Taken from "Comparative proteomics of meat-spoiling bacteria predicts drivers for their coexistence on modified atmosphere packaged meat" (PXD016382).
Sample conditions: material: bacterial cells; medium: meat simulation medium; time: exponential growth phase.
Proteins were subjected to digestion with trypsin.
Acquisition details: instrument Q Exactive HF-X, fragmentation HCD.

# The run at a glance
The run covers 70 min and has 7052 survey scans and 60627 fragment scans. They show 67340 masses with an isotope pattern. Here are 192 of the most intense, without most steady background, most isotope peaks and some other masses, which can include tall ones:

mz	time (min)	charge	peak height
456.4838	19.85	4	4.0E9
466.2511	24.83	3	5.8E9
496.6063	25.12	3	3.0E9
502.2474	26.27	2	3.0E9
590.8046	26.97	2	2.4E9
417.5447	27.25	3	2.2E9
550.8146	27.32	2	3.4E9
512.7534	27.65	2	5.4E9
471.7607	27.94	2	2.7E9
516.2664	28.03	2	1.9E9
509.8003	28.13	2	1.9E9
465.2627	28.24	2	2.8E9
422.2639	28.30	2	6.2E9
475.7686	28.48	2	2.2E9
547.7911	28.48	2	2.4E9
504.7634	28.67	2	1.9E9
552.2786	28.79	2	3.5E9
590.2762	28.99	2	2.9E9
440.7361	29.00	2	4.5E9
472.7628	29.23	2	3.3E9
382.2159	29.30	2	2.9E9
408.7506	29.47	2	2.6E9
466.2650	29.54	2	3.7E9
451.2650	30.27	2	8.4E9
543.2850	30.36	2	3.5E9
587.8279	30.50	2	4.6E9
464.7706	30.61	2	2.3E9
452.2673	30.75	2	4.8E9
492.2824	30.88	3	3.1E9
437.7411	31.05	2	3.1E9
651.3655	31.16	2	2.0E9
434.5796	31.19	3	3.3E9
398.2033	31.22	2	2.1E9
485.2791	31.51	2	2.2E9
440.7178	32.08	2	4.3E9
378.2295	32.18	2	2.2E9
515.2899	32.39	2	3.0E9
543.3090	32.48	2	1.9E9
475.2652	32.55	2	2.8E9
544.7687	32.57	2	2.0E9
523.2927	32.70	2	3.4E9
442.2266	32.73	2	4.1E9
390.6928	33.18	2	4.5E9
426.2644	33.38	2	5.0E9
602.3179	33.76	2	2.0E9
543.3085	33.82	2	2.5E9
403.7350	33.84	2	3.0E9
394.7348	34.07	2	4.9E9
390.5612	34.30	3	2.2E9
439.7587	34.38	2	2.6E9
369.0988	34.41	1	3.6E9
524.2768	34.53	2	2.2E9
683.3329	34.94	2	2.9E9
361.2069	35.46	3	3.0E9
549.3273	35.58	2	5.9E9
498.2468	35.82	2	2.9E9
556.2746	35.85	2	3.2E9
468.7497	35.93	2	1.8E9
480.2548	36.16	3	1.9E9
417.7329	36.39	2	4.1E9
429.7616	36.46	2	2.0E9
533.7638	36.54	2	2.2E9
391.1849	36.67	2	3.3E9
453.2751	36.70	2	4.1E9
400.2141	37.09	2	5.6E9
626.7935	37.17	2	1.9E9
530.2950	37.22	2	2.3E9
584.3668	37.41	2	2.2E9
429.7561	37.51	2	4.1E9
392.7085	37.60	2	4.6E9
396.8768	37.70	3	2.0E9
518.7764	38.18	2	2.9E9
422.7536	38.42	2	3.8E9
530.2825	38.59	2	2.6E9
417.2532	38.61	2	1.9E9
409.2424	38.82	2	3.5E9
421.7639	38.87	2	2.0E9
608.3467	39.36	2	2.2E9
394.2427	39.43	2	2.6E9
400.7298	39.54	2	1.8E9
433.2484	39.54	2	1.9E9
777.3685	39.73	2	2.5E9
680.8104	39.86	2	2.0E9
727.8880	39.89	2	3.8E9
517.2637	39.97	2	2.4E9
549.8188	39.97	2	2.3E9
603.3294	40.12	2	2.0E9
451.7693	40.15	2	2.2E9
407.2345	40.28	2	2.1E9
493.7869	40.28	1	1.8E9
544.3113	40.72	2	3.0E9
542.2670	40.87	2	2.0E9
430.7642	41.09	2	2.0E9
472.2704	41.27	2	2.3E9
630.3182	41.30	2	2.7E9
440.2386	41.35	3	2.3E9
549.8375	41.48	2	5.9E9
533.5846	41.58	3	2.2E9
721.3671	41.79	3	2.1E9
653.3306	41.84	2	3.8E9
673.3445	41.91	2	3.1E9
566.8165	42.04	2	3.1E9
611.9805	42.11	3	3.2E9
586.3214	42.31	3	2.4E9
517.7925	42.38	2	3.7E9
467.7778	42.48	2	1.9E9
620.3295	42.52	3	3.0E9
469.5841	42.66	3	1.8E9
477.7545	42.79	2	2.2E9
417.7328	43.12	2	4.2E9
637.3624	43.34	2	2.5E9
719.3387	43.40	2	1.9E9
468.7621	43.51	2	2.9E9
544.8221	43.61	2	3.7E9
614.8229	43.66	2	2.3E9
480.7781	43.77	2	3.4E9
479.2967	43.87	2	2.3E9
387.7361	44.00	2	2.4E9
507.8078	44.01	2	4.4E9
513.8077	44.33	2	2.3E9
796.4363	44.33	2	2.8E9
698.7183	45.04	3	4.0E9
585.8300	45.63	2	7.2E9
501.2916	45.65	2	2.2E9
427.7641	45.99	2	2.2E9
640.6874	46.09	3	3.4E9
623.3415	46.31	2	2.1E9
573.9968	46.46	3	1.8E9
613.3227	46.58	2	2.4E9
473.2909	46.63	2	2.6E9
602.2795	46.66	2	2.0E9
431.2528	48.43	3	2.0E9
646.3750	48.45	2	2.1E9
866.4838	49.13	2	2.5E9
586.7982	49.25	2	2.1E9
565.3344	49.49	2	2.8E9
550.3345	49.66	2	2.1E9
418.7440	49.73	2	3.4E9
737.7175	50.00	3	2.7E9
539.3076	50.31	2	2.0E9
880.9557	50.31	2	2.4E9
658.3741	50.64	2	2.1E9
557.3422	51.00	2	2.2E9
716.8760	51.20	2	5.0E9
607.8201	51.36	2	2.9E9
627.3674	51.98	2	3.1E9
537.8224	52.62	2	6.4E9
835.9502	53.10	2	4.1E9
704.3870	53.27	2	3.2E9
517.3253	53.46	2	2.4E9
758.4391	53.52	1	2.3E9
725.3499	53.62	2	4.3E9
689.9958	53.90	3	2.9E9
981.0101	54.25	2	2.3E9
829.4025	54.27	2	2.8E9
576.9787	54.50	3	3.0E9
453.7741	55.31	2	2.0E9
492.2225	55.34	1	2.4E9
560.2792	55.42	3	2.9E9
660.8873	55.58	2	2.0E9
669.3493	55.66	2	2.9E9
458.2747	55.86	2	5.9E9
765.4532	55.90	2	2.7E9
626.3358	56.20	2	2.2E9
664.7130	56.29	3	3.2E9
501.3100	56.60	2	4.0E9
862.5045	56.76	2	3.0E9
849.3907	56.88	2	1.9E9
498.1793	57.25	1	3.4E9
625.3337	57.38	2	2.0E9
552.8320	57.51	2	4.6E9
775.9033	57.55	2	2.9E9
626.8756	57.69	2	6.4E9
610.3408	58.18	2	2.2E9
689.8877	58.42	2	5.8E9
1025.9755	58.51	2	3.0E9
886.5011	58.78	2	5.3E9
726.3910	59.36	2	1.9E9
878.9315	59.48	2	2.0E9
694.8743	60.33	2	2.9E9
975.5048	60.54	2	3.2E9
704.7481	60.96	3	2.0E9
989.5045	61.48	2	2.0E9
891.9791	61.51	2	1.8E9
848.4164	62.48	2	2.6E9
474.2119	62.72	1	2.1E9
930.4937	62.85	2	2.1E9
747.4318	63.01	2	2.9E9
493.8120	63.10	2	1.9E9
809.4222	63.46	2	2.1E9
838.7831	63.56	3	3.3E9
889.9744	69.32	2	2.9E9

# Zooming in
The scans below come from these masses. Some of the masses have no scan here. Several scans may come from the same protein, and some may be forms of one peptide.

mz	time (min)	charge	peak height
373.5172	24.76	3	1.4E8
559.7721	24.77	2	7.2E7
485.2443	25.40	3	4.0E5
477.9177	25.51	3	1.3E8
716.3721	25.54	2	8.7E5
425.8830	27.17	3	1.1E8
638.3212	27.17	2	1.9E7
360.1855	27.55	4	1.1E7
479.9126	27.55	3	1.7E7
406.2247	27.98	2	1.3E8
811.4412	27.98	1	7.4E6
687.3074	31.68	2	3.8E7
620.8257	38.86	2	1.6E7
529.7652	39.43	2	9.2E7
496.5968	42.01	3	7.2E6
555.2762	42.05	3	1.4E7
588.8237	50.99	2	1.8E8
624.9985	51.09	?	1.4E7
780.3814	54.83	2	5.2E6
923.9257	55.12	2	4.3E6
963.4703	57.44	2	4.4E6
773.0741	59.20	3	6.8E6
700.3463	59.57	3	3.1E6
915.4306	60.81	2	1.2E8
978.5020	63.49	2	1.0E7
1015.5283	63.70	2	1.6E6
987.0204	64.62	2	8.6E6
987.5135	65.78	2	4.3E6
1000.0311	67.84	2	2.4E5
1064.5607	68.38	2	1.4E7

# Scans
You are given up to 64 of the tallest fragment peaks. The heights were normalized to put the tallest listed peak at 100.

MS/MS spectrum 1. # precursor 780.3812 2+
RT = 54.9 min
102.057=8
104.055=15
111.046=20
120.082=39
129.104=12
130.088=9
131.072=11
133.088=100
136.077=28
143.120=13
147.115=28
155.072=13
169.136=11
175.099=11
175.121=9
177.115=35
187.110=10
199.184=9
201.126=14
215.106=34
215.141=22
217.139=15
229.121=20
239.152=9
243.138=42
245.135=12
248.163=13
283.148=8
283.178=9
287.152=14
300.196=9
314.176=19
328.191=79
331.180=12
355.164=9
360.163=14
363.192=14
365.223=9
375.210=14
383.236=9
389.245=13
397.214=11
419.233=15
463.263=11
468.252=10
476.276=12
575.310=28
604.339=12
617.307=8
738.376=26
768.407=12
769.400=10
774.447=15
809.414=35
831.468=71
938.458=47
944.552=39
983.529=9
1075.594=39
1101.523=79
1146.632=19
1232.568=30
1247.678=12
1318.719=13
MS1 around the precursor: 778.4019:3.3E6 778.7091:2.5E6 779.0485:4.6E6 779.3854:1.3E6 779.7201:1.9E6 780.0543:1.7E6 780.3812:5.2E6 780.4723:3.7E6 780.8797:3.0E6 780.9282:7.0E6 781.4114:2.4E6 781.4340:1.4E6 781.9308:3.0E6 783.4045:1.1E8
Assignments:
- y1, 147.115
- y3, 389.245
- y5, 575.310
- y6, 738.376
- y7, 809.414
- y8, 938.458
- y9, 1101.523
- y10, 1232.568
- b2, 215.106
- b3, 328.191
- y1-H2O, 129.104
- y1-NH3, 130.088
- a2, 187.110
- a3, 300.196
- internal DLM, 360.163
- imm E, 102.057
- imm M, 104.055
- imm Y, 136.077
Ranked matches:
  VDLMYEAYGELEK - 99%
From: HD domain-containing protein (KII88_01780, A0AB35FXA0)
Looks chimeric with: LEATAMLGGIQIDTK (2+), giving b2 243.138, y2 248.163, b3 314.176, y3 363.192, y4 476.276, y5 604.339, b6 617.307, y7 774.447, y8 831.468, y9 944.552, y10 1075.594, y11 1146.632, y12 1247.678, y13 1318.719

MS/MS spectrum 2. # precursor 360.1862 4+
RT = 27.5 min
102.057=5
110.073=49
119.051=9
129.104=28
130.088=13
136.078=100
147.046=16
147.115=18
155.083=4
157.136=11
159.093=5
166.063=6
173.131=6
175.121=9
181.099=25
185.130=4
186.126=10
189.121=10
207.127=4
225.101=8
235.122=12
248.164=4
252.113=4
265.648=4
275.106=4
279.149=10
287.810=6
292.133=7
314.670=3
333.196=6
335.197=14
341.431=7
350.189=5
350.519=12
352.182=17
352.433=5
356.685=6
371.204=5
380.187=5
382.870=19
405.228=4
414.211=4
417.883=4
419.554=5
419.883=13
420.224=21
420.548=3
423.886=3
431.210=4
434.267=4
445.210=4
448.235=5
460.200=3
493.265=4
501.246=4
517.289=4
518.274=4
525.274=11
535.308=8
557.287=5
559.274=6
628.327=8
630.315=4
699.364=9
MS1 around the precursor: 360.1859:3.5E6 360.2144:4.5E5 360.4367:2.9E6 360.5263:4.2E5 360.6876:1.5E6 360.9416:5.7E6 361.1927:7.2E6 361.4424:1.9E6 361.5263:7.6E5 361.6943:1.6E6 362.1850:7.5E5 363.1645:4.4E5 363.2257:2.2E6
Assignments:
- y1, 147.115
- y2, 333.196
- y4, 557.287
- y4(2+), 279.149
- y5, 628.327
- y5(2+), 314.670
- y6, 699.364
- y6(2+), 350.189
- y9(2+), 525.274
- y9(3+), 350.519
- y10(3+), 382.870
- b2, 292.133
- b11(3+), 431.210
- y1-H2O, 129.104
- y1-NH3, 130.088
- y8-NH3(2+), 448.235
- b2-NH3, 275.106
- b9-NH3(2+), 501.246
- internal PH-CO, 207.127
- internal HS, 225.101
- internal PH, 235.122
- internal HN, 252.113
- imm H, 110.073
- imm Y, 136.078
- imm W, 159.093
Ranked matches:
  YQPHNVAAHSWK - 99%
From: HD domain-containing protein (KII88_01780, A0AB35FXA0)

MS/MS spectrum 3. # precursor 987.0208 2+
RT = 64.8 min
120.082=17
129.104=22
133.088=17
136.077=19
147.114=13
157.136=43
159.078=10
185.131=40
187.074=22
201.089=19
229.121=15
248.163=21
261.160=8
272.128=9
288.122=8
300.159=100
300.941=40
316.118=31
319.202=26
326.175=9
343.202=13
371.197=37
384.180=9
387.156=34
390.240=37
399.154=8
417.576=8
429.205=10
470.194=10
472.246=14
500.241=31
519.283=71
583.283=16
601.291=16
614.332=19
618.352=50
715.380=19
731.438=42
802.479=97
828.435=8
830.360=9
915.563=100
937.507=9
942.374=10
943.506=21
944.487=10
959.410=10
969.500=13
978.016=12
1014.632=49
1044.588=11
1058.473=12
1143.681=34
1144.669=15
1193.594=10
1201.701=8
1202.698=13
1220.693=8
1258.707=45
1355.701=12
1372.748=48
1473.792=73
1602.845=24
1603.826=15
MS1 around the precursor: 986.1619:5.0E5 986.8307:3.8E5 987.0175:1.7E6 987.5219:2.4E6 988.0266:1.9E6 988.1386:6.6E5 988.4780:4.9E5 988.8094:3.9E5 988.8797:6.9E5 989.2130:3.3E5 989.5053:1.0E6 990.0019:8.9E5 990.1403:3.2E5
Assignments:
- y1, 147.114
- y2, 248.163
- y3, 319.202
- y4, 390.240
- y5, 519.283
- y6, 618.352
- y7, 731.438
- y8, 802.479
- y9, 915.563
- y10, 1014.632
- y11, 1143.681
- y12, 1258.707
- y13, 1372.748
- y14, 1473.792
- y15, 1602.845
- b2, 185.131
- b3, 300.159
- b4, 371.197
- b5, 500.241
- b6, 601.291
- b8, 830.360
- b9, 959.410
- b10, 1058.473
- y1-H2O, 129.104
- y16-H2O(2+), 828.435
- b6-H2O, 583.283
- b9-NH3, 942.374
- a2, 157.136
- a4, 343.202
- a5, 472.246
- precursor-H2O(2+), 978.016
- internal DA-CO, 159.078
- internal DA, 187.074
- internal AE, 201.089
- internal LD, 229.121
- internal EAA, 272.128
- internal DAE, 316.118
- internal LDAE, 429.205
Ranked matches:
  ALDAETNDEVIALVEAATK - 99%
From: Phosphoenolpyruvate-protein phosphotransferase (ptsP, A0AB35G1P4)

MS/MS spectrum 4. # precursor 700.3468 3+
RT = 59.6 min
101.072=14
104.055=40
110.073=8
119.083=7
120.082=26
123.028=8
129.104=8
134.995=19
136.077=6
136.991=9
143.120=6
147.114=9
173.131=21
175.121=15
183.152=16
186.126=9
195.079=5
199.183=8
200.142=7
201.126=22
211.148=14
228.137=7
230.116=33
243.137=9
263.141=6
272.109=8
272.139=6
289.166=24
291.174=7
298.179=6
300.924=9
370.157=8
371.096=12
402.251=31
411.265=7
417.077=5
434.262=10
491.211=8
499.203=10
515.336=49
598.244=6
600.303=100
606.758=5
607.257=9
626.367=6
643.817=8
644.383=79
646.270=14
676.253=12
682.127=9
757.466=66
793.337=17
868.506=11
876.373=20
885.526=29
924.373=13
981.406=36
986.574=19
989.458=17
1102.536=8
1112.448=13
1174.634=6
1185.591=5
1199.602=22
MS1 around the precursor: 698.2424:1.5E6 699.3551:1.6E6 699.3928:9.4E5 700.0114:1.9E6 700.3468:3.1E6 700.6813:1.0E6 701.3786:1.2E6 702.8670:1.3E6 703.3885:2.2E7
Assignments:
- y1, 175.121
- y2, 289.166
- y3, 402.251
- y4, 515.336
- y5, 644.383
- y6, 757.466
- y7, 885.526
- y8, 986.574
- y10, 1174.634
- b3, 370.157
- b4, 499.203
- b5, 646.270
- b6, 793.337
- b8, 981.406
- b8(2+), 491.211
- b9, 1112.448
- b10(2+), 607.257
- y2-NH3, 272.139
- y5-H2O, 626.367
- y7-NH3, 868.506
- y7-H2O(2+), 434.262
- b10-H2O(2+), 598.244
- internal IN-CO, 200.142
- internal IN, 228.137
- internal TQ, 230.116
- internal LE, 243.137
- imm Q, 101.072
- imm M, 104.055
- imm H, 110.073
- imm F, 120.082
Ranked matches:
  TMHEFFMGMTQLELINR picked at isotope +1 - 99%
From: HD domain-containing protein (KII88_01780, A0AB35FXA0)

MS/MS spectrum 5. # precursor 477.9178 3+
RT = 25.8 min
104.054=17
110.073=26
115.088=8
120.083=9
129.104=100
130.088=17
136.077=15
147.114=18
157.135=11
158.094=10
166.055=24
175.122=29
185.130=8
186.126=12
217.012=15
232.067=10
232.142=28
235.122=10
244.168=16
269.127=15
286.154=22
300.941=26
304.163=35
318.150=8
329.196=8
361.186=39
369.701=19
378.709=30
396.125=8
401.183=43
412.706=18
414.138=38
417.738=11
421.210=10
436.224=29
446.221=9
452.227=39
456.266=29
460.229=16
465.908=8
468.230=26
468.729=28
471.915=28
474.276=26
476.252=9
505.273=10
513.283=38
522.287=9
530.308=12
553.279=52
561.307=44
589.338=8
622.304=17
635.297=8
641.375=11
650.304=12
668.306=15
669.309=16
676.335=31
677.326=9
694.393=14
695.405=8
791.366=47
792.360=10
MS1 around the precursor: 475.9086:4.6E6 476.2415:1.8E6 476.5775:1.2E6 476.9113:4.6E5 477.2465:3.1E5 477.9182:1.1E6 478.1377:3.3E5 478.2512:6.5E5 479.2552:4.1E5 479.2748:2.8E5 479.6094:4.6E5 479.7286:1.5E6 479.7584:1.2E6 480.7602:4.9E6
Assignments:
- y1, 175.122
- y2, 232.142
- y3, 361.186
- y4, 474.276
- y5, 561.307
- y6, 676.335
- y7, 791.366
- y8(2+), 460.229
- b4, 456.266
- b5, 513.283
- b6, 641.375
- b7(2+), 378.709
- b8(2+), 436.224
- y1-NH3, 158.094
- b7-H2O(2+), 369.701
- precursor-H2O(3+), 471.915
Ranked matches:
  RLGEGKDDSIEGR - 99%
From: HD domain-containing protein (KII88_01780, A0AB35FXA0)

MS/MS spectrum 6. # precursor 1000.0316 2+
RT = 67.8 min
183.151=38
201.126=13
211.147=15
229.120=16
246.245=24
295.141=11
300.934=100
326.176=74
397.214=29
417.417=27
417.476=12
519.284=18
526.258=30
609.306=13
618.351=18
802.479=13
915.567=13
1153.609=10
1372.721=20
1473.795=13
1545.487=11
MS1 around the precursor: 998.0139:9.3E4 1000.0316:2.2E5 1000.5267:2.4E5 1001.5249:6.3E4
Compared with scan 3, this peptide measures about 26.02 Da heavier. Shared peaks include scan 3's y5, y6, y8, y9 and y14. Moved by the same mass: scan 3's b2 to 211.147, b3 to 326.176, b4 to 397.214, b5 to 526.258.
Assignments:
- y5, 519.284
- y6, 618.351
- y8, 802.479
- y9, 915.567
- y14, 1473.795
- b2, 211.147
- b3, 326.176
- b4, 397.214
- b5, 526.258
- a2, 183.151
- internal LD-CO, 201.126
- internal LD, 229.120
Ranked matches:
  (+26)-ALDAETNDEVIALVEAATK - 85%
  another sequence or form - 15%
From: Phosphoenolpyruvate-protein phosphotransferase (ptsP, A0AB35G1P4)

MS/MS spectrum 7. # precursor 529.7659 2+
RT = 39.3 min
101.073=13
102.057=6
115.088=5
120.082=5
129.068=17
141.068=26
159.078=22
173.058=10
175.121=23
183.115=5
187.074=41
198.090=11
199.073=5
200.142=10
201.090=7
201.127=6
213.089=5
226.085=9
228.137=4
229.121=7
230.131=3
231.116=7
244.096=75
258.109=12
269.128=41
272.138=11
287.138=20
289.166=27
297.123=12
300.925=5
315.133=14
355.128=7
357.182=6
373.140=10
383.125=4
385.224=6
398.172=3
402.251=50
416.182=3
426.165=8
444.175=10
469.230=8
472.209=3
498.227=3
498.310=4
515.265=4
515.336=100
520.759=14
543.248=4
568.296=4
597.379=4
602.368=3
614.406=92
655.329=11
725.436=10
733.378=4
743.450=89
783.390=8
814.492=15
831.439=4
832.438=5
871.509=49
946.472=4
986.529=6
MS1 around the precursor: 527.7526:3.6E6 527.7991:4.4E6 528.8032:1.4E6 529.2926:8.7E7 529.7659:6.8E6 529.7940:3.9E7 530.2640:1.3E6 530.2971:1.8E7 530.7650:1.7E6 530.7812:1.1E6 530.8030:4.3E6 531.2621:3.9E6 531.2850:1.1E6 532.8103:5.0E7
Assignments:
- y1, 175.121
- y3, 469.230
- y4, 568.296
- y5, 655.329
- y6, 783.390
- a1, 101.073
- precursor-H2O(2+), 520.759
- imm F, 120.082
Ranked matches:
  QFQSVYMR - 90%
From: a variant or close relative of HD domain-containing protein (KII88_01780, A0AB35FXA0)

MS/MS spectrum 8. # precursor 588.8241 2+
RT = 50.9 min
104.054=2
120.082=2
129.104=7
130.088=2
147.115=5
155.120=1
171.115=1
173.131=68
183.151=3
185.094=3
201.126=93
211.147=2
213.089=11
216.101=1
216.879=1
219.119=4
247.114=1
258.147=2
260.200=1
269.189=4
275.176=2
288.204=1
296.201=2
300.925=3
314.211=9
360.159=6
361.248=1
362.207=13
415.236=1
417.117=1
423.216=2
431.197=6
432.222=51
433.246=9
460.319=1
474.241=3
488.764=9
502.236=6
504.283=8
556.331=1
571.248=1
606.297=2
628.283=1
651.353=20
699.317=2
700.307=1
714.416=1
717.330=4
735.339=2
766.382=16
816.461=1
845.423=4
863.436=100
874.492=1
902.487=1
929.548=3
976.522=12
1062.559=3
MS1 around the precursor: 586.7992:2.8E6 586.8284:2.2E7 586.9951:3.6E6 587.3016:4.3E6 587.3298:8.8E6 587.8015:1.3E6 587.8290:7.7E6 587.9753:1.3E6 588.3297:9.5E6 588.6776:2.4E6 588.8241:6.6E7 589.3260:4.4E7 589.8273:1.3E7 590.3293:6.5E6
Assignments:
- y1, 147.115
- y2, 275.176
- y3, 362.207
- y4, 433.246
- y5, 504.283
- y6, 651.353
- y7, 766.382
- y8, 863.436
- y8(2+), 432.222
- y9, 976.522
- y9(2+), 488.764
- b2, 201.126
- b3, 314.211
- y1-H2O, 129.104
- y1-NH3, 130.088
- y2-NH3, 258.147
- y4-H2O, 415.236
- y8-H2O, 845.423
- y8-H2O(2+), 423.216
- b3-H2O, 296.201
- a2, 173.131
- internal LP-CO, 183.151
- internal PD-CO, 185.094
- internal LP, 211.147
- internal PD, 213.089
- internal SQ, 216.101
- internal PDF, 360.159
- internal PDFA, 431.197
- internal PDFAA, 502.236
- imm F, 120.082
Ranked matches:
  SLLPDFAASQK - 99%
From: HD domain-containing protein (KII88_01780, A0AB35FXA0)

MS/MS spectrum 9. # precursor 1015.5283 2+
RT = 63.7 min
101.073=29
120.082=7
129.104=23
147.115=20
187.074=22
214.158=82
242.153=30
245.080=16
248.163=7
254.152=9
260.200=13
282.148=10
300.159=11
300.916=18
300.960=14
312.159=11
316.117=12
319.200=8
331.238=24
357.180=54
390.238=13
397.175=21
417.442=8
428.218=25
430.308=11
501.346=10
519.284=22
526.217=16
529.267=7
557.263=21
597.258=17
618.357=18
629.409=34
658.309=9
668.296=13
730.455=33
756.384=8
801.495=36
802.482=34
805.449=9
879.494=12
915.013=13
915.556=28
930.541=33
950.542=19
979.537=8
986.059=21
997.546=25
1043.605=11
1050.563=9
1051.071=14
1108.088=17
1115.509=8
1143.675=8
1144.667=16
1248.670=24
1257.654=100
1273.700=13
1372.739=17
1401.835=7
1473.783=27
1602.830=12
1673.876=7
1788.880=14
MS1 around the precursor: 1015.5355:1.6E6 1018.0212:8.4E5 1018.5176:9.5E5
Relative to scan 3, this peptide measures about 57.01 Da heavier. Shared peaks include scan 3's y5, y6, y8, y9, y11, y13, y14 and y15. Shifted by that mass: scan 3's b2 to 242.153, b3 to 357.180, b4 to 428.218, b5 to 557.263, b6 to 658.309.
Assignments:
- y1, 147.115
- y2, 248.163
- y3, 319.200
- y4, 390.238
- y5, 519.284
- y6, 618.357
- y8, 802.482
- y9, 915.556
- y11, 1143.675
- y13, 1372.739
- y14, 1473.783
- y15, 1602.830
- y16, 1673.876
- y17, 1788.880
- b2, 242.153
- b3, 357.180
- b4, 428.218
- b5, 557.263
- b6, 658.309
- b10, 1115.509
- y1-H2O, 129.104
- a1, 101.073
- a2, 214.158
- a5, 529.267
- internal LDA, 300.159
- internal DAE, 316.117
Ranked matches:
  (cam)-ALDAETNDEVIALVEAATK - 70%
  another sequence or form - 30%
From: Phosphoenolpyruvate-protein phosphotransferase (ptsP, A0AB35G1P4), if the peptide is right

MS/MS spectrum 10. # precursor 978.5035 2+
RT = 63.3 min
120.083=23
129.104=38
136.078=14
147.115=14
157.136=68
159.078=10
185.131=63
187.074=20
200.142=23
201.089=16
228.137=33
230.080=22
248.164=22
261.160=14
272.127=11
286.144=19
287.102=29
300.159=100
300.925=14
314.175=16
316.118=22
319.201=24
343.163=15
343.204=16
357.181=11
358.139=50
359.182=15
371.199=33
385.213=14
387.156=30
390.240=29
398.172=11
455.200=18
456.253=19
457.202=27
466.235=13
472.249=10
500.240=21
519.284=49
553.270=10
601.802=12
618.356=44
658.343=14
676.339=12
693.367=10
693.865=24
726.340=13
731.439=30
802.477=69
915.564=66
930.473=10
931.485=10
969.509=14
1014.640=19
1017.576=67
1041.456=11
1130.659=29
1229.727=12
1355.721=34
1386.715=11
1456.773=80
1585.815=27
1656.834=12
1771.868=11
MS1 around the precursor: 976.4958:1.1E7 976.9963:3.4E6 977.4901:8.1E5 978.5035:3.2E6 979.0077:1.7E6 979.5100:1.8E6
Compared with scan 3, this peptide measures about 17.03 Da lighter. Shared peaks include that scan's y3, y4, y5, y6, y7, y8, y9 and y10. Shifted by that mass: that scan's b10 to 1041.456, y13 to 1355.721, y14 to 1456.773, y15 to 1585.815.
Assignments:
- y1, 147.115
- y2, 248.164
- y3, 319.201
- y4, 390.240
- y5, 519.284
- y6, 618.356
- y7, 731.439
- y8, 802.477
- y9, 915.564
- y10, 1014.640
- y13, 1355.721
- y14, 1456.773
- y15, 1585.815
- y17, 1771.868
- b2, 185.131
- b3, 300.159
- b4, 371.199
- b5, 500.240
- b10, 1041.456
- y1-H2O, 129.104
- a2, 157.136
- a4, 343.204
- a5, 472.249
- precursor-H2O(2+), 969.509
- internal DA-CO, 159.078
- internal DA, 187.074
- internal AE, 201.089
- internal EAA, 272.127
- internal DAE, 316.118
Ranked matches:
  ALDAETN(-nh3)DEVIALVEAATK - 70%
  another sequence or form - 30%
From: Phosphoenolpyruvate-protein phosphotransferase (ptsP, A0AB35G1P4), if the peptide is right

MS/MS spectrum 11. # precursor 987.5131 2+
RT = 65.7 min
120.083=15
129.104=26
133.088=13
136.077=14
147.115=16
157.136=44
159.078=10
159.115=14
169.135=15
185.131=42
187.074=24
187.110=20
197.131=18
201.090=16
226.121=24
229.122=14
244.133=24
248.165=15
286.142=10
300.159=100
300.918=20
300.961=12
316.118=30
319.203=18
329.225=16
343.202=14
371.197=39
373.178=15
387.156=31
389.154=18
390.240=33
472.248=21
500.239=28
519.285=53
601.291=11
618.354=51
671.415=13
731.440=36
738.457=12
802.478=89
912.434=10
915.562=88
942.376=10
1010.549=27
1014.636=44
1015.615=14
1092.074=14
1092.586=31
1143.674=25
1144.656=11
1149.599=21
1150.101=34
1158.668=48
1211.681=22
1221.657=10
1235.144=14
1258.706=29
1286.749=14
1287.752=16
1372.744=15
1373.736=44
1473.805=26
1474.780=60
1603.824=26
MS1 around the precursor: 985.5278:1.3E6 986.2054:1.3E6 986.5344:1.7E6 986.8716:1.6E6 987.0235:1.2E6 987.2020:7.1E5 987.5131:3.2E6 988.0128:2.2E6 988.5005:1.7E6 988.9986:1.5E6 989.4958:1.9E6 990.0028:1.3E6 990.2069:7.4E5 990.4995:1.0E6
Compared with scan 3, the neutral mass is about 0.98 Da heavier. Recurring here: scan 3's y5, y6, y7, y8, y9, y10, y11 and y12. Moved by the same mass: scan 3's y13 to 1373.736, y14 to 1474.780, y15 to 1603.824.
Assignments:
- y1, 147.115
- y2, 248.165
- y3, 319.203
- y4, 390.240
- y5, 519.285
- y6, 618.354
- y7, 731.440
- y8, 802.478
- y9, 915.562
- y10, 1014.636
- y11, 1143.674
- y12, 1258.706
- y13, 1373.736
- y14, 1474.780
- y15, 1603.824
- b2, 185.131
- b3, 300.159
- b4, 371.197
- b5, 500.239
- b6, 601.291
- y1-H2O, 129.104
- b9-H2O, 942.376
- a2, 157.136
- a4, 343.202
- a5, 472.248
- internal DA-CO, 159.078
- internal DA, 187.074
- internal AE, 201.090
- internal AAT-H2O, 226.121
- internal LD, 229.122
- internal AAT, 244.133
- internal DAE, 316.118
- internal EAAT, 373.178
Ranked matches:
  ALDAETN(deam)DEVIALVEAATK - 99%
From: Phosphoenolpyruvate-protein phosphotransferase (ptsP, A0AB35G1P4)

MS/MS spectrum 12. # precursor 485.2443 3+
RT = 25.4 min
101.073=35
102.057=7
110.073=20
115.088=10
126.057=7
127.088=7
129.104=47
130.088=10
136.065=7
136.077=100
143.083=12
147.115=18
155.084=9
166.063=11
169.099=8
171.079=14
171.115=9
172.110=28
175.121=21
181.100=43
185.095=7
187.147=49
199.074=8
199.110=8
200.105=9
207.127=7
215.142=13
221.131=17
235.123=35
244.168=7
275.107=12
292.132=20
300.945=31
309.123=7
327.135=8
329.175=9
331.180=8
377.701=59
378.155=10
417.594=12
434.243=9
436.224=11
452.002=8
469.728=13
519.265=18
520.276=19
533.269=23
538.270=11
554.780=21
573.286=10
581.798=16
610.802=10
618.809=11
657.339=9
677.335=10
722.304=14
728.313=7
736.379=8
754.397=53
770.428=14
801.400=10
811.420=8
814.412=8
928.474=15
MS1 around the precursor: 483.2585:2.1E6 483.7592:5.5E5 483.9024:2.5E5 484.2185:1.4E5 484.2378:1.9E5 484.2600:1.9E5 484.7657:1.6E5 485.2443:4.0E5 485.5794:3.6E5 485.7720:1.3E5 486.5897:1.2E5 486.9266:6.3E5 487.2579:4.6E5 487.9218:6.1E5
Compared with scan 2, this peptide measures about 16.00 Da heavier. The peaks in common include scan 2's b2 and y1. Moved by the same mass, divided by the ion's charge: that scan's y4 to 573.286, y9(2+) to 533.269.
Assignments:
- y1, 147.115
- y3, 436.224
- y4, 573.286
- y8, 928.474
- y9(2+), 533.269
- y10(2+), 581.798
- b2, 292.132
- y1-H2O, 129.104
- y1-NH3, 130.088
- y2-H2O, 331.180
- b2-NH3, 275.107
- imm Q, 101.073
- imm H, 110.073
- imm Y, 136.077
Ranked matches:
  YQPHNVAAHSW(ox)K - 75%
  another sequence or form - 25%
From: HD domain-containing protein (KII88_01780, A0AB35FXA0), if the peptide is right

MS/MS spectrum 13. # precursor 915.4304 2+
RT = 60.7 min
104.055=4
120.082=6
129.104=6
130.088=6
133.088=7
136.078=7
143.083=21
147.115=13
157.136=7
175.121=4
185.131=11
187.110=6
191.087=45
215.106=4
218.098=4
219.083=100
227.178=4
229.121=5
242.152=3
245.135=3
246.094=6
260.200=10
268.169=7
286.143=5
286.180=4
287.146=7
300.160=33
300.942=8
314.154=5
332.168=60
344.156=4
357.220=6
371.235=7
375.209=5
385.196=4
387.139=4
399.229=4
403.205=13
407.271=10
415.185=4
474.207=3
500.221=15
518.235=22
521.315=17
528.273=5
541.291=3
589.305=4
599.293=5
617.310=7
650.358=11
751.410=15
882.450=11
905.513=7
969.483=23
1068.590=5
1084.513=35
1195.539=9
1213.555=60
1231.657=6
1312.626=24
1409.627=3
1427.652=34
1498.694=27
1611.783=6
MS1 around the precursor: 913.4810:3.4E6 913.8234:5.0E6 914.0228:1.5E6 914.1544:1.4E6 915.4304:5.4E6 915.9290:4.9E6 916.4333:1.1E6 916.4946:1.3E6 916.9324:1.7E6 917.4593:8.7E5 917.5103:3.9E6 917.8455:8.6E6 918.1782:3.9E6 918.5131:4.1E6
Assignments:
- y1, 147.115
- y2, 260.200
- y3, 407.271
- y4, 521.315
- y5, 650.358
- y6, 751.410
- y7, 882.450
- y8, 969.483
- y9, 1084.513
- y10, 1213.555
- y11, 1312.626
- y12, 1427.652
- y13, 1498.694
- y14, 1611.783
- b2, 219.083
- b3, 332.168
- b4, 403.205
- b5, 518.235
- b6, 617.310
- y1-H2O, 129.104
- y1-NH3, 130.088
- y10-H2O, 1195.539
- b3-H2O, 314.154
- b4-H2O, 385.196
- b5-H2O, 500.221
- b6-H2O, 599.293
- a2, 191.087
- a4, 375.209
- a6, 589.305
- internal LA-CO, 157.136
- internal LA, 185.131
- internal DV-CO, 187.110
- internal DV, 215.106
- internal VE, 229.121
- internal ML, 245.135
- internal ADV, 286.143
- internal LAD, 300.160
- internal LADV, 399.229
- internal ADVE, 415.185
- imm M, 104.055
- imm F, 120.082
Ranked matches:
  SMLADVEDSMTENFIK - 99%
From: HD domain-containing protein (KII88_01780, A0AB35FXA0)

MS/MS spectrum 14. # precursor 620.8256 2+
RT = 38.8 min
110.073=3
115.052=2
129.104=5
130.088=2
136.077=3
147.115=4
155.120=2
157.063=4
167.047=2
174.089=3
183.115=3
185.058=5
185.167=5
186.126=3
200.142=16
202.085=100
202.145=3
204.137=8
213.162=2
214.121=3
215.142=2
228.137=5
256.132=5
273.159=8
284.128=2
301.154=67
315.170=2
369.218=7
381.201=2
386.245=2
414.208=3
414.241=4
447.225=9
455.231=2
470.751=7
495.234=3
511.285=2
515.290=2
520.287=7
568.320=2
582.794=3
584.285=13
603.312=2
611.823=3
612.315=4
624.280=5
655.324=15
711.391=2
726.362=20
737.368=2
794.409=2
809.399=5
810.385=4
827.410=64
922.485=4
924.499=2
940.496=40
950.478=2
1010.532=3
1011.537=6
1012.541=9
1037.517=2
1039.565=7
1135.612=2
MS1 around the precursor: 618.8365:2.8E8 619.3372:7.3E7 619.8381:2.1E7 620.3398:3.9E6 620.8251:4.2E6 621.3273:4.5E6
Assignments:
- y1, 147.115
- y2, 204.137
- y4, 447.225
- y5, 584.285
- y6, 655.324
- y7, 726.362
- y8, 827.410
- y8(2+), 414.208
- y9, 940.496
- y9(2+), 470.751
- y10, 1039.565
- y10(2+), 520.287
- b2, 202.085
- b3, 301.154
- b4, 414.241
- b5, 515.290
- b10, 1037.517
- y1-H2O, 129.104
- y1-NH3, 130.088
- y2-H2O, 186.126
- y3-H2O, 315.170
- y8-H2O, 809.399
- y8-NH3, 810.385
- y9-H2O, 922.485
- y10-H2O(2+), 511.285
- b2-NH3, 185.058
- b3-NH3, 284.128
- b6-H2O, 568.320
- a2, 174.089
- a3, 273.159
- a4, 386.245
- precursor-H2O(2+), 611.823
- precursor-NH3(2+), 612.315
- internal VI-CO, 185.167
- internal VI, 213.162
- internal NV, 214.121
- internal IT, 215.142
- imm H, 110.073
Ranked matches:
  SNVITAAHNEGK - 99%
From: Phosphoenolpyruvate-protein phosphotransferase (ptsP, A0AB35G1P4)

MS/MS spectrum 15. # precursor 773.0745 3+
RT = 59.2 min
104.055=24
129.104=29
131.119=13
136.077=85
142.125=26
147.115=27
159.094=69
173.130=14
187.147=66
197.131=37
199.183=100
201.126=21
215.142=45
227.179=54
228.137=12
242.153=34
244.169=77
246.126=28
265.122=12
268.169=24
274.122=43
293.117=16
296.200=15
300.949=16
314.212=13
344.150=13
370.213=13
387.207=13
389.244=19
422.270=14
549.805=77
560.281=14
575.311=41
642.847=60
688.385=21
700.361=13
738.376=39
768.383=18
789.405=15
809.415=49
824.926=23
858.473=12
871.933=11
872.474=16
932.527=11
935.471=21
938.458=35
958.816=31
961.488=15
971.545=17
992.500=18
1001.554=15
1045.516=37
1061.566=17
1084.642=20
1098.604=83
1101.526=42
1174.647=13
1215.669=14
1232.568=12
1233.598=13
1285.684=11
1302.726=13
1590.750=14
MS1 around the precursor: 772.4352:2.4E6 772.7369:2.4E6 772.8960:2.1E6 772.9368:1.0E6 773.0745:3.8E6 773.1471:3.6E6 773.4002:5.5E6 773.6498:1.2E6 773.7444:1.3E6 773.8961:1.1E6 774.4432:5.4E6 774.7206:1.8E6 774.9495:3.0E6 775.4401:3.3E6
Assignments:
- y1, 147.115
- y3, 389.244
- y5, 575.311
- y6, 738.376
- y7, 809.415
- y8, 938.458
- y9, 1101.526
- y10, 1232.568
- y18(2+), 1045.516
- b2, 227.179
- b3, 314.212
- b9, 971.545
- b10, 1084.642
- y1-H2O, 129.104
- b3-H2O, 296.200
- a2, 199.183
- imm M, 104.055
- imm Y, 136.077
Ranked matches:
  ILSISDKVDLMYEAYGELEK picked at isotope +1 - 99%
From: HD domain-containing protein (KII88_01780, A0AB35FXA0)

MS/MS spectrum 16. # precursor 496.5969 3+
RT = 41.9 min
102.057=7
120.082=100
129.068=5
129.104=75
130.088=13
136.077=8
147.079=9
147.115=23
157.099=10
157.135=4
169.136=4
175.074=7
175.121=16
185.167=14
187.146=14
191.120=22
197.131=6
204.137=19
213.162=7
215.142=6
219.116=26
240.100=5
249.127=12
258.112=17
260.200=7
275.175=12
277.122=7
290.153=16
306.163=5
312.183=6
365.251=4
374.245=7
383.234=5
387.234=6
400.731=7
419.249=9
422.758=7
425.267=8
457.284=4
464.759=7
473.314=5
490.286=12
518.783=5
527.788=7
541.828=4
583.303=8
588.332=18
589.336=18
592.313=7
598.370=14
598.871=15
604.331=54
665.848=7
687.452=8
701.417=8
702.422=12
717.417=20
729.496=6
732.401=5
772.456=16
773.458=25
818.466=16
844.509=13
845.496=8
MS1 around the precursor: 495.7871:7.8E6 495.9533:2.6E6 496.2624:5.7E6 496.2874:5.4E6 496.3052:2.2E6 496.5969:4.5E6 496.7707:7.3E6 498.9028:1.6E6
Assignments:
- y1, 147.115
- y2, 260.200
- y5, 588.332
- y6, 701.417
- y7, 772.456
- y1-NH3, 130.088
Ranked matches:
  MDNRQAALEQALK - 65%
  another sequence or form - 35%
From: Protein RecA (recA, A0A1D2LR48, Brochothrix thermosphacta), if the peptide is right

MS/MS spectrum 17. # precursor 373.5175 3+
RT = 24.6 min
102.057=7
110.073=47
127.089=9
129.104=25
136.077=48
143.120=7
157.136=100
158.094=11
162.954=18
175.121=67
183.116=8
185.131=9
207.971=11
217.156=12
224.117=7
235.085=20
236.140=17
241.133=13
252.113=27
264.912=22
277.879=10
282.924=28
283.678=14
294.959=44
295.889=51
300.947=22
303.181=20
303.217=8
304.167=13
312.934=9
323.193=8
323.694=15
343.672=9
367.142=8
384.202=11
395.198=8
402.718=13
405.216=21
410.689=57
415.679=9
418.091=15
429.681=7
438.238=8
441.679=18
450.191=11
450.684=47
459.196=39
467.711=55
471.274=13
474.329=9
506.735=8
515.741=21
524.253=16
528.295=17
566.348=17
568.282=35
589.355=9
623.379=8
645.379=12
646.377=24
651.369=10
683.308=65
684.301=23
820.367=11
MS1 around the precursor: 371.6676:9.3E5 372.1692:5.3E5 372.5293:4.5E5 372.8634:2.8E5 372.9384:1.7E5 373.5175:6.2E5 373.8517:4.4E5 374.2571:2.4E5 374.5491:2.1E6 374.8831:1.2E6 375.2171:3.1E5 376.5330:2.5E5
Assignments:
- y1, 175.121
- y2, 304.167
- y3, 405.216
- y4, 568.282
- y5, 683.308
- y6, 820.367
- y6(2+), 410.689
- y7(2+), 467.711
- y8(2+), 524.253
- b2, 185.131
- y1-NH3, 158.094
- y7-NH3(2+), 459.196
- y8-NH3(2+), 515.741
- a2, 157.136
- internal NH-CO, 224.117
- internal NH, 252.113
- internal NHD, 367.142
- imm E, 102.057
- imm H, 110.073
- imm Y, 136.077
Ranked matches:
  ALNHDYTER - 99%
From: HD domain-containing protein (KII88_01780, A0AB35FXA0)

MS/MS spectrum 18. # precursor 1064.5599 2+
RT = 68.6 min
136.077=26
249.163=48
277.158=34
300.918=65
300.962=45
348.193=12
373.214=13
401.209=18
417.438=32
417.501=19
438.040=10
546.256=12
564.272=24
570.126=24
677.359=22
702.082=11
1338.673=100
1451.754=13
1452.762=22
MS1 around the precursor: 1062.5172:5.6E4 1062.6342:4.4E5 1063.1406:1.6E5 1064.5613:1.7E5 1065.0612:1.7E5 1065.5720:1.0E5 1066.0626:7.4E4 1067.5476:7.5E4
Assignments:
- y11, 1338.673
- y12, 1451.754
- b2, 277.158
- b3, 348.193
- b5, 564.272
- b6, 677.359
- b5-H2O, 546.256
- a2, 249.163
- internal IATD, 401.209
- imm Y, 136.077
- y12 M+1, 1452.762
Ranked matches:
  YIATDILPDIFEENFISK - 90%
From: HD domain-containing protein (KII88_01780, A0AB35FXA0)

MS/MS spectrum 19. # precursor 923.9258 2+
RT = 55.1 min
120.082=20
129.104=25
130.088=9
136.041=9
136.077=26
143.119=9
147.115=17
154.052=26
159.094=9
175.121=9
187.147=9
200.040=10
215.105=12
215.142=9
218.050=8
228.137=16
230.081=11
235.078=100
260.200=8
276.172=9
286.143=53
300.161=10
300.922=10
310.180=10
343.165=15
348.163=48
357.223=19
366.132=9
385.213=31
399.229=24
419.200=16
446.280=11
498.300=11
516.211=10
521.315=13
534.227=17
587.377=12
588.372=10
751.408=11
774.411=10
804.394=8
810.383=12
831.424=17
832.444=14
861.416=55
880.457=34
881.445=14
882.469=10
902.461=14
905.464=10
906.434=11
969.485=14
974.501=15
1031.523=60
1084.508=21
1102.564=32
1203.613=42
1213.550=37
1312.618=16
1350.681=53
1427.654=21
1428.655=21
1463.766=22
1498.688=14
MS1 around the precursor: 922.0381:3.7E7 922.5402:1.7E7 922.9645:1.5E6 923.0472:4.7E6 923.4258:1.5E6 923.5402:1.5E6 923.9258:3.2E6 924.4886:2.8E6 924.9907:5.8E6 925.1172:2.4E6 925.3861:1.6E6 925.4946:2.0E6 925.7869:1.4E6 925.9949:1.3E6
Assignments:
- y1, 147.115
- y2, 260.200
- y4, 521.315
- y6, 751.408
- y8, 969.485
- y9, 1084.508
- y10, 1213.550
- y11, 1312.618
- y12, 1427.654
- y13, 1498.688
- b2, 235.078
- b3, 348.163
- b4, 419.200
- b5, 534.227
- y1-H2O, 129.104
- y1-NH3, 130.088
- internal ADV, 286.143
- internal LAD, 300.161
- internal LADV, 399.229
- imm F, 120.082
- y12 M+1, 1428.655
Ranked matches:
  SM(ox)LADVEDSMTENFIK picked at isotope +1 - 99%
From: HD domain-containing protein (KII88_01780, A0AB35FXA0)

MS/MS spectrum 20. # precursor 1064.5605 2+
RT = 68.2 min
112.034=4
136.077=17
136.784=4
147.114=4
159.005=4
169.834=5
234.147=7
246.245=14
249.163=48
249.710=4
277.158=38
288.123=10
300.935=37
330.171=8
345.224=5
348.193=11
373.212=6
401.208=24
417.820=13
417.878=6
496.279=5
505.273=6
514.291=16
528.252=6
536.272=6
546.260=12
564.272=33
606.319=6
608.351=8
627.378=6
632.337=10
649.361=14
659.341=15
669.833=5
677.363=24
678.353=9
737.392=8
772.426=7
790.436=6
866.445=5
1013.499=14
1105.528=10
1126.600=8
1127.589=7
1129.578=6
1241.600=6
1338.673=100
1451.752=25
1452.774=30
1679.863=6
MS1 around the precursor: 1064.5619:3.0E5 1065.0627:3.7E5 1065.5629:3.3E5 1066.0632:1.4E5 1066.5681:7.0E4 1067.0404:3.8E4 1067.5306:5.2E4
Same precursor as scan 18 and at about the same time. Shared peaks include that scan's b2, b3, b5, b6, y11 and y12.
Assignments:
- y1, 147.114
- y2, 234.147
- y5, 608.351
- y6, 737.392
- y7, 866.445
- y8, 1013.499
- y9, 1126.600
- y10, 1241.600
- y11, 1338.673
- y11(2+), 669.833
- y12, 1451.752
- y14, 1679.863
- b2, 277.158
- b3, 348.193
- b5, 564.272
- b6, 677.363
- b7, 790.436
- b5-H2O, 546.260
- b6-H2O, 659.341
- b7-H2O, 772.426
- a2, 249.163
- a6, 649.361
- internal ATD, 288.123
- internal TDI, 330.171
- internal IATD, 401.208
- imm Y, 136.077
Ranked matches:
  YIATDILPDIFEENFISK - 99%
From: HD domain-containing protein (KII88_01780, A0AB35FXA0)

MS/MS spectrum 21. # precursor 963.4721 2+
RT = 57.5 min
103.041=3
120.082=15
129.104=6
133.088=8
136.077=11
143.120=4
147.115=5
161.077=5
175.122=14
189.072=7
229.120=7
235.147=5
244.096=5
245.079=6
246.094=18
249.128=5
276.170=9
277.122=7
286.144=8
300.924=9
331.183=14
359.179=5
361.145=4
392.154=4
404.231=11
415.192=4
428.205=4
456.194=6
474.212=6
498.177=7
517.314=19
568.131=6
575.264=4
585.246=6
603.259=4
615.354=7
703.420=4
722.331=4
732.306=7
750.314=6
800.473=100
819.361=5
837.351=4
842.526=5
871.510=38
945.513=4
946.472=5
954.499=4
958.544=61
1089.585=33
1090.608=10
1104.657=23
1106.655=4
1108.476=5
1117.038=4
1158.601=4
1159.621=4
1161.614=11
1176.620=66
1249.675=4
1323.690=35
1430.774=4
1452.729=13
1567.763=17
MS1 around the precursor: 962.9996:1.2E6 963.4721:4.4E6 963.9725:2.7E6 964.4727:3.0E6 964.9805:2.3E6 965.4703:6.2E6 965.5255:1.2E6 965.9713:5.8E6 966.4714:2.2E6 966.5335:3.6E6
Assignments:
- y1, 175.122
- y2, 276.170
- y3, 404.231
- y4, 517.314
- y6, 703.420
- y7, 800.473
- y8, 871.510
- y9, 958.544
- y10, 1089.585
- y11, 1176.620
- y12, 1323.690
- y13, 1452.729
- y14, 1567.763
- b2, 189.072
- b3, 246.094
- b4, 359.179
- b5, 474.212
- b8, 837.351
- y11-H2O, 1158.601
- b5-H2O, 456.194
- b6-H2O, 585.246
- b7-H2O, 732.306
- a2, 161.077
- a4, 331.183
- internal LD, 229.120
- internal DE, 245.079
- internal EF-CO, 249.128
- internal EF, 277.122
- internal GLD, 286.144
- imm F, 120.082
Ranked matches:
  GMGLDEFSMSAPSVLQTR - 99%
From: Phosphoenolpyruvate-protein phosphotransferase (ptsP, A0AB35G1P4)

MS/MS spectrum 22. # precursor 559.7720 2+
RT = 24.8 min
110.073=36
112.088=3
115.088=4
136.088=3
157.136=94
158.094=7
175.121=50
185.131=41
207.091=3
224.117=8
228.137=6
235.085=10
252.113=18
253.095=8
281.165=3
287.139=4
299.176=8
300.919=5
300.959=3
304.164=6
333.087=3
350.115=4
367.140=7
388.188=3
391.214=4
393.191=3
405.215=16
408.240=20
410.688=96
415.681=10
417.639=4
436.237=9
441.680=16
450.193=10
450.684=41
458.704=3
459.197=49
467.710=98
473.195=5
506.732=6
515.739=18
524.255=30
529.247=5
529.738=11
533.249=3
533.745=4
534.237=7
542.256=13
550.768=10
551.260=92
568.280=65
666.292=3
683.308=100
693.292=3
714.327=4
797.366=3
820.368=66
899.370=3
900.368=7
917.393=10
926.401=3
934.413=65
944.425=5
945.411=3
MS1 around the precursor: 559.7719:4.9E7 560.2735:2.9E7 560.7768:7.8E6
The same neutral mass as scan 17, at another charge and at about the same time. The peaks in common include that scan's y2, y3, y4, y5, y6, y6(2+), y7(2+) and y8(2+).
Assignments:
- y1, 175.121
- y2, 304.164
- y3, 405.215
- y4, 568.280
- y5, 683.308
- y6, 820.368
- y6(2+), 410.688
- y7, 934.413
- y7(2+), 467.710
- y8(2+), 524.255
- b2, 185.131
- b3, 299.176
- b4, 436.237
- b5, 551.260
- b6, 714.327
- b8, 944.425
- y1-NH3, 158.094
- y2-NH3, 287.139
- y3-NH3, 388.188
- y7-NH3, 917.393
- y7-H2O(2+), 458.704
- y7-NH3(2+), 459.197
- y8-NH3(2+), 515.739
- b3-H2O, 281.165
- b5-H2O, 533.249
- b5-NH3, 534.237
- b7-H2O, 797.366
- a2, 157.136
- a4, 408.240
- precursor-H2O(2+), 550.768
- internal NH-CO, 224.117
- internal LN, 228.137
- internal NH, 252.113
- internal HD, 253.095
- internal NHD, 367.140
- imm H, 110.073
- imm R-NH3, 112.088
Ranked matches:
  ALNHDYTER - 99%
From: HD domain-containing protein (KII88_01780, A0AB35FXA0)

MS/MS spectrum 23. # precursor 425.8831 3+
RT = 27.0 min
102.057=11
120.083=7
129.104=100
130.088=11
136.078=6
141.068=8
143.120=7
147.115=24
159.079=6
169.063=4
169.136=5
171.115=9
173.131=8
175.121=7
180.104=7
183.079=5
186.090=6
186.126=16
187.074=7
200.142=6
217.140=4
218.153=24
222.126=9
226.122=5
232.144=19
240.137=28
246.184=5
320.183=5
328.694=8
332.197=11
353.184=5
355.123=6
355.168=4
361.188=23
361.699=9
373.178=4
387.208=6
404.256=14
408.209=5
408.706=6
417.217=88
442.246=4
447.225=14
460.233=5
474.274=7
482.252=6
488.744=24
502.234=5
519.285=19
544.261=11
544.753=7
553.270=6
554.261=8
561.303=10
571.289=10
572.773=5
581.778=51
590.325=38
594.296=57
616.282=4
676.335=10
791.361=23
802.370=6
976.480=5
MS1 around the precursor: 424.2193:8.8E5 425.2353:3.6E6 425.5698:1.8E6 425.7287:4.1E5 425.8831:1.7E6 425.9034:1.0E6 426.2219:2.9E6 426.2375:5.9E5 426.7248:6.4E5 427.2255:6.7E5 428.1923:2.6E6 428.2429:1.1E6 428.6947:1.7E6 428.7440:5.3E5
Relative to scan 5, the neutral mass is about 156.10 Da lighter. Recurring here: that scan's y1, y2, y3, y4, y5, y6, y7 and y8(2+).
Assignments:
- y1, 175.121
- y2, 232.144
- y3, 361.188
- y4, 474.274
- y5, 561.303
- y6, 676.335
- y7, 791.361
- y8(2+), 460.233
- y9, 976.480
- y9(2+), 488.744
- y10(2+), 553.270
- y11(2+), 581.778
- b2, 171.115
- b8, 802.370
- y10-H2O(2+), 544.261
- y10-NH3(2+), 544.753
- y11-H2O(2+), 572.773
- a2, 143.120
- imm E, 102.057
Ranked matches:
  LGEGKDDSIEGR - 99%
From: HD domain-containing protein (KII88_01780, A0AB35FXA0)

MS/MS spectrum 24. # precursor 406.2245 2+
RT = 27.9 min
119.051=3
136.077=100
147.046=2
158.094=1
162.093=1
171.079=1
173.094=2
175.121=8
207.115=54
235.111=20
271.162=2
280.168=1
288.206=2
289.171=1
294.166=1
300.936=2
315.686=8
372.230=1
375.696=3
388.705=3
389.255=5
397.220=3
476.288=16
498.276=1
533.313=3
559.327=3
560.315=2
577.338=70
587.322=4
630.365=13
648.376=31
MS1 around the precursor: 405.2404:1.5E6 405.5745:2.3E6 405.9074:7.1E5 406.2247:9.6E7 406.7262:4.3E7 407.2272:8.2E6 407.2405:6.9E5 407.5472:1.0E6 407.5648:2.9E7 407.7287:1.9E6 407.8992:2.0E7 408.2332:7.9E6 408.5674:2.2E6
Assignments:
- y1, 175.121
- y2, 288.206
- y3, 389.255
- y4, 476.288
- y5, 577.338
- y5(2+), 289.171
- y6, 648.376
- b2, 235.111
- y1-NH3, 158.094
- y3-NH3, 372.230
- y5-H2O, 559.327
- y5-NH3, 560.315
- y5-H2O(2+), 280.168
- y6-H2O, 630.365
- y6-H2O(2+), 315.686
- a2, 207.115
- precursor-H2O(2+), 397.220
- internal AT, 173.094
- imm Y, 136.077
Ranked matches:
  YATSTLR - 99%
From: HD domain-containing protein (KII88_01780, A0AB35FXA0)

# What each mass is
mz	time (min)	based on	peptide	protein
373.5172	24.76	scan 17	ALNHDYTER	HD domain-containing protein (A0AB35FXA0)
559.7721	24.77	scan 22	ALNHDYTER	HD domain-containing protein (A0AB35FXA0)
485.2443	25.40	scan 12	YQPHNVAAHSW(ox)K (uncertain)	HD domain-containing protein (A0AB35FXA0), if the peptide is right
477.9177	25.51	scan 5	RLGEGKDDSIEGR	HD domain-containing protein (A0AB35FXA0)
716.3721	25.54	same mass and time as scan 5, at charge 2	RLGEGKDDSIEGR	HD domain-containing protein (A0AB35FXA0)
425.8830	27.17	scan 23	LGEGKDDSIEGR	HD domain-containing protein (A0AB35FXA0)
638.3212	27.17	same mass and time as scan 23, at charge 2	LGEGKDDSIEGR	HD domain-containing protein (A0AB35FXA0)
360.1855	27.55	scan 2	YQPHNVAAHSWK	HD domain-containing protein (A0AB35FXA0)
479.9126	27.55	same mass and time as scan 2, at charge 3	YQPHNVAAHSWK	HD domain-containing protein (A0AB35FXA0)
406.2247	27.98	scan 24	YATSTLR	HD domain-containing protein (A0AB35FXA0)
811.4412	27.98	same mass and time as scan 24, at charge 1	YATSTLR	HD domain-containing protein (A0AB35FXA0)
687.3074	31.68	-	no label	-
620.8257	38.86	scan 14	SNVITAAHNEGK	ptsP
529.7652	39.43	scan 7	QFQSVYMR	a variant or close relative of HD domain-containing protein (A0AB35FXA0)
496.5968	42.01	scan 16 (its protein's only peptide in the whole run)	MDNRQAALEQALK (uncertain)	recA, if the peptide is right (rests on one peptide)
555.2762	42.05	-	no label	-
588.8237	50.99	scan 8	SLLPDFAASQK	HD domain-containing protein (A0AB35FXA0)
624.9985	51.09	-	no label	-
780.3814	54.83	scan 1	VDLMYEAYGELEK	HD domain-containing protein (A0AB35FXA0)
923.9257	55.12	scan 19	SM(ox)LADVEDSMTENFIK picked at isotope +1	HD domain-containing protein (A0AB35FXA0)
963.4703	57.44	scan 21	GMGLDEFSMSAPSVLQTR	ptsP
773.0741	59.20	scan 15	ILSISDKVDLMYEAYGELEK picked at isotope +1	HD domain-containing protein (A0AB35FXA0)
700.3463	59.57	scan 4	TMHEFFMGMTQLELINR picked at isotope +1	HD domain-containing protein (A0AB35FXA0)
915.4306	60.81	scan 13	SMLADVEDSMTENFIK	HD domain-containing protein (A0AB35FXA0)
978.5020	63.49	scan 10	ALDAETN(-nh3)DEVIALVEAATK (uncertain)	ptsP, if the peptide is right
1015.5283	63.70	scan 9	(cam)-ALDAETNDEVIALVEAATK (uncertain)	ptsP, if the peptide is right
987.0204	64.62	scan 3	ALDAETNDEVIALVEAATK	ptsP
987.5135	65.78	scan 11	ALDAETN(deam)DEVIALVEAATK	ptsP
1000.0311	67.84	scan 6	(+26)-ALDAETNDEVIALVEAATK	ptsP
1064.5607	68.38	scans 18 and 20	YIATDILPDIFEENFISK	HD domain-containing protein (A0AB35FXA0)

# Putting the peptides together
- Scans 1, 2, 4, 5, 7, 8, 13, 15, 17, 18, 19, 20, 22, 23 and 24: 12 peptides of HD domain-containing protein (KII88_01780, A0AB35FXA0) or of its close relatives. Scan 12 may belong here too.
- Scans 3, 6, 11, 14 and 21: 3 peptides of Phosphoenolpyruvate-protein phosphotransferase (ptsP, A0AB35G1P4). These scans cover residues 487-498, 518-535 and 553-571 of its 571 residues. Scans 9 and 10 may belong here too.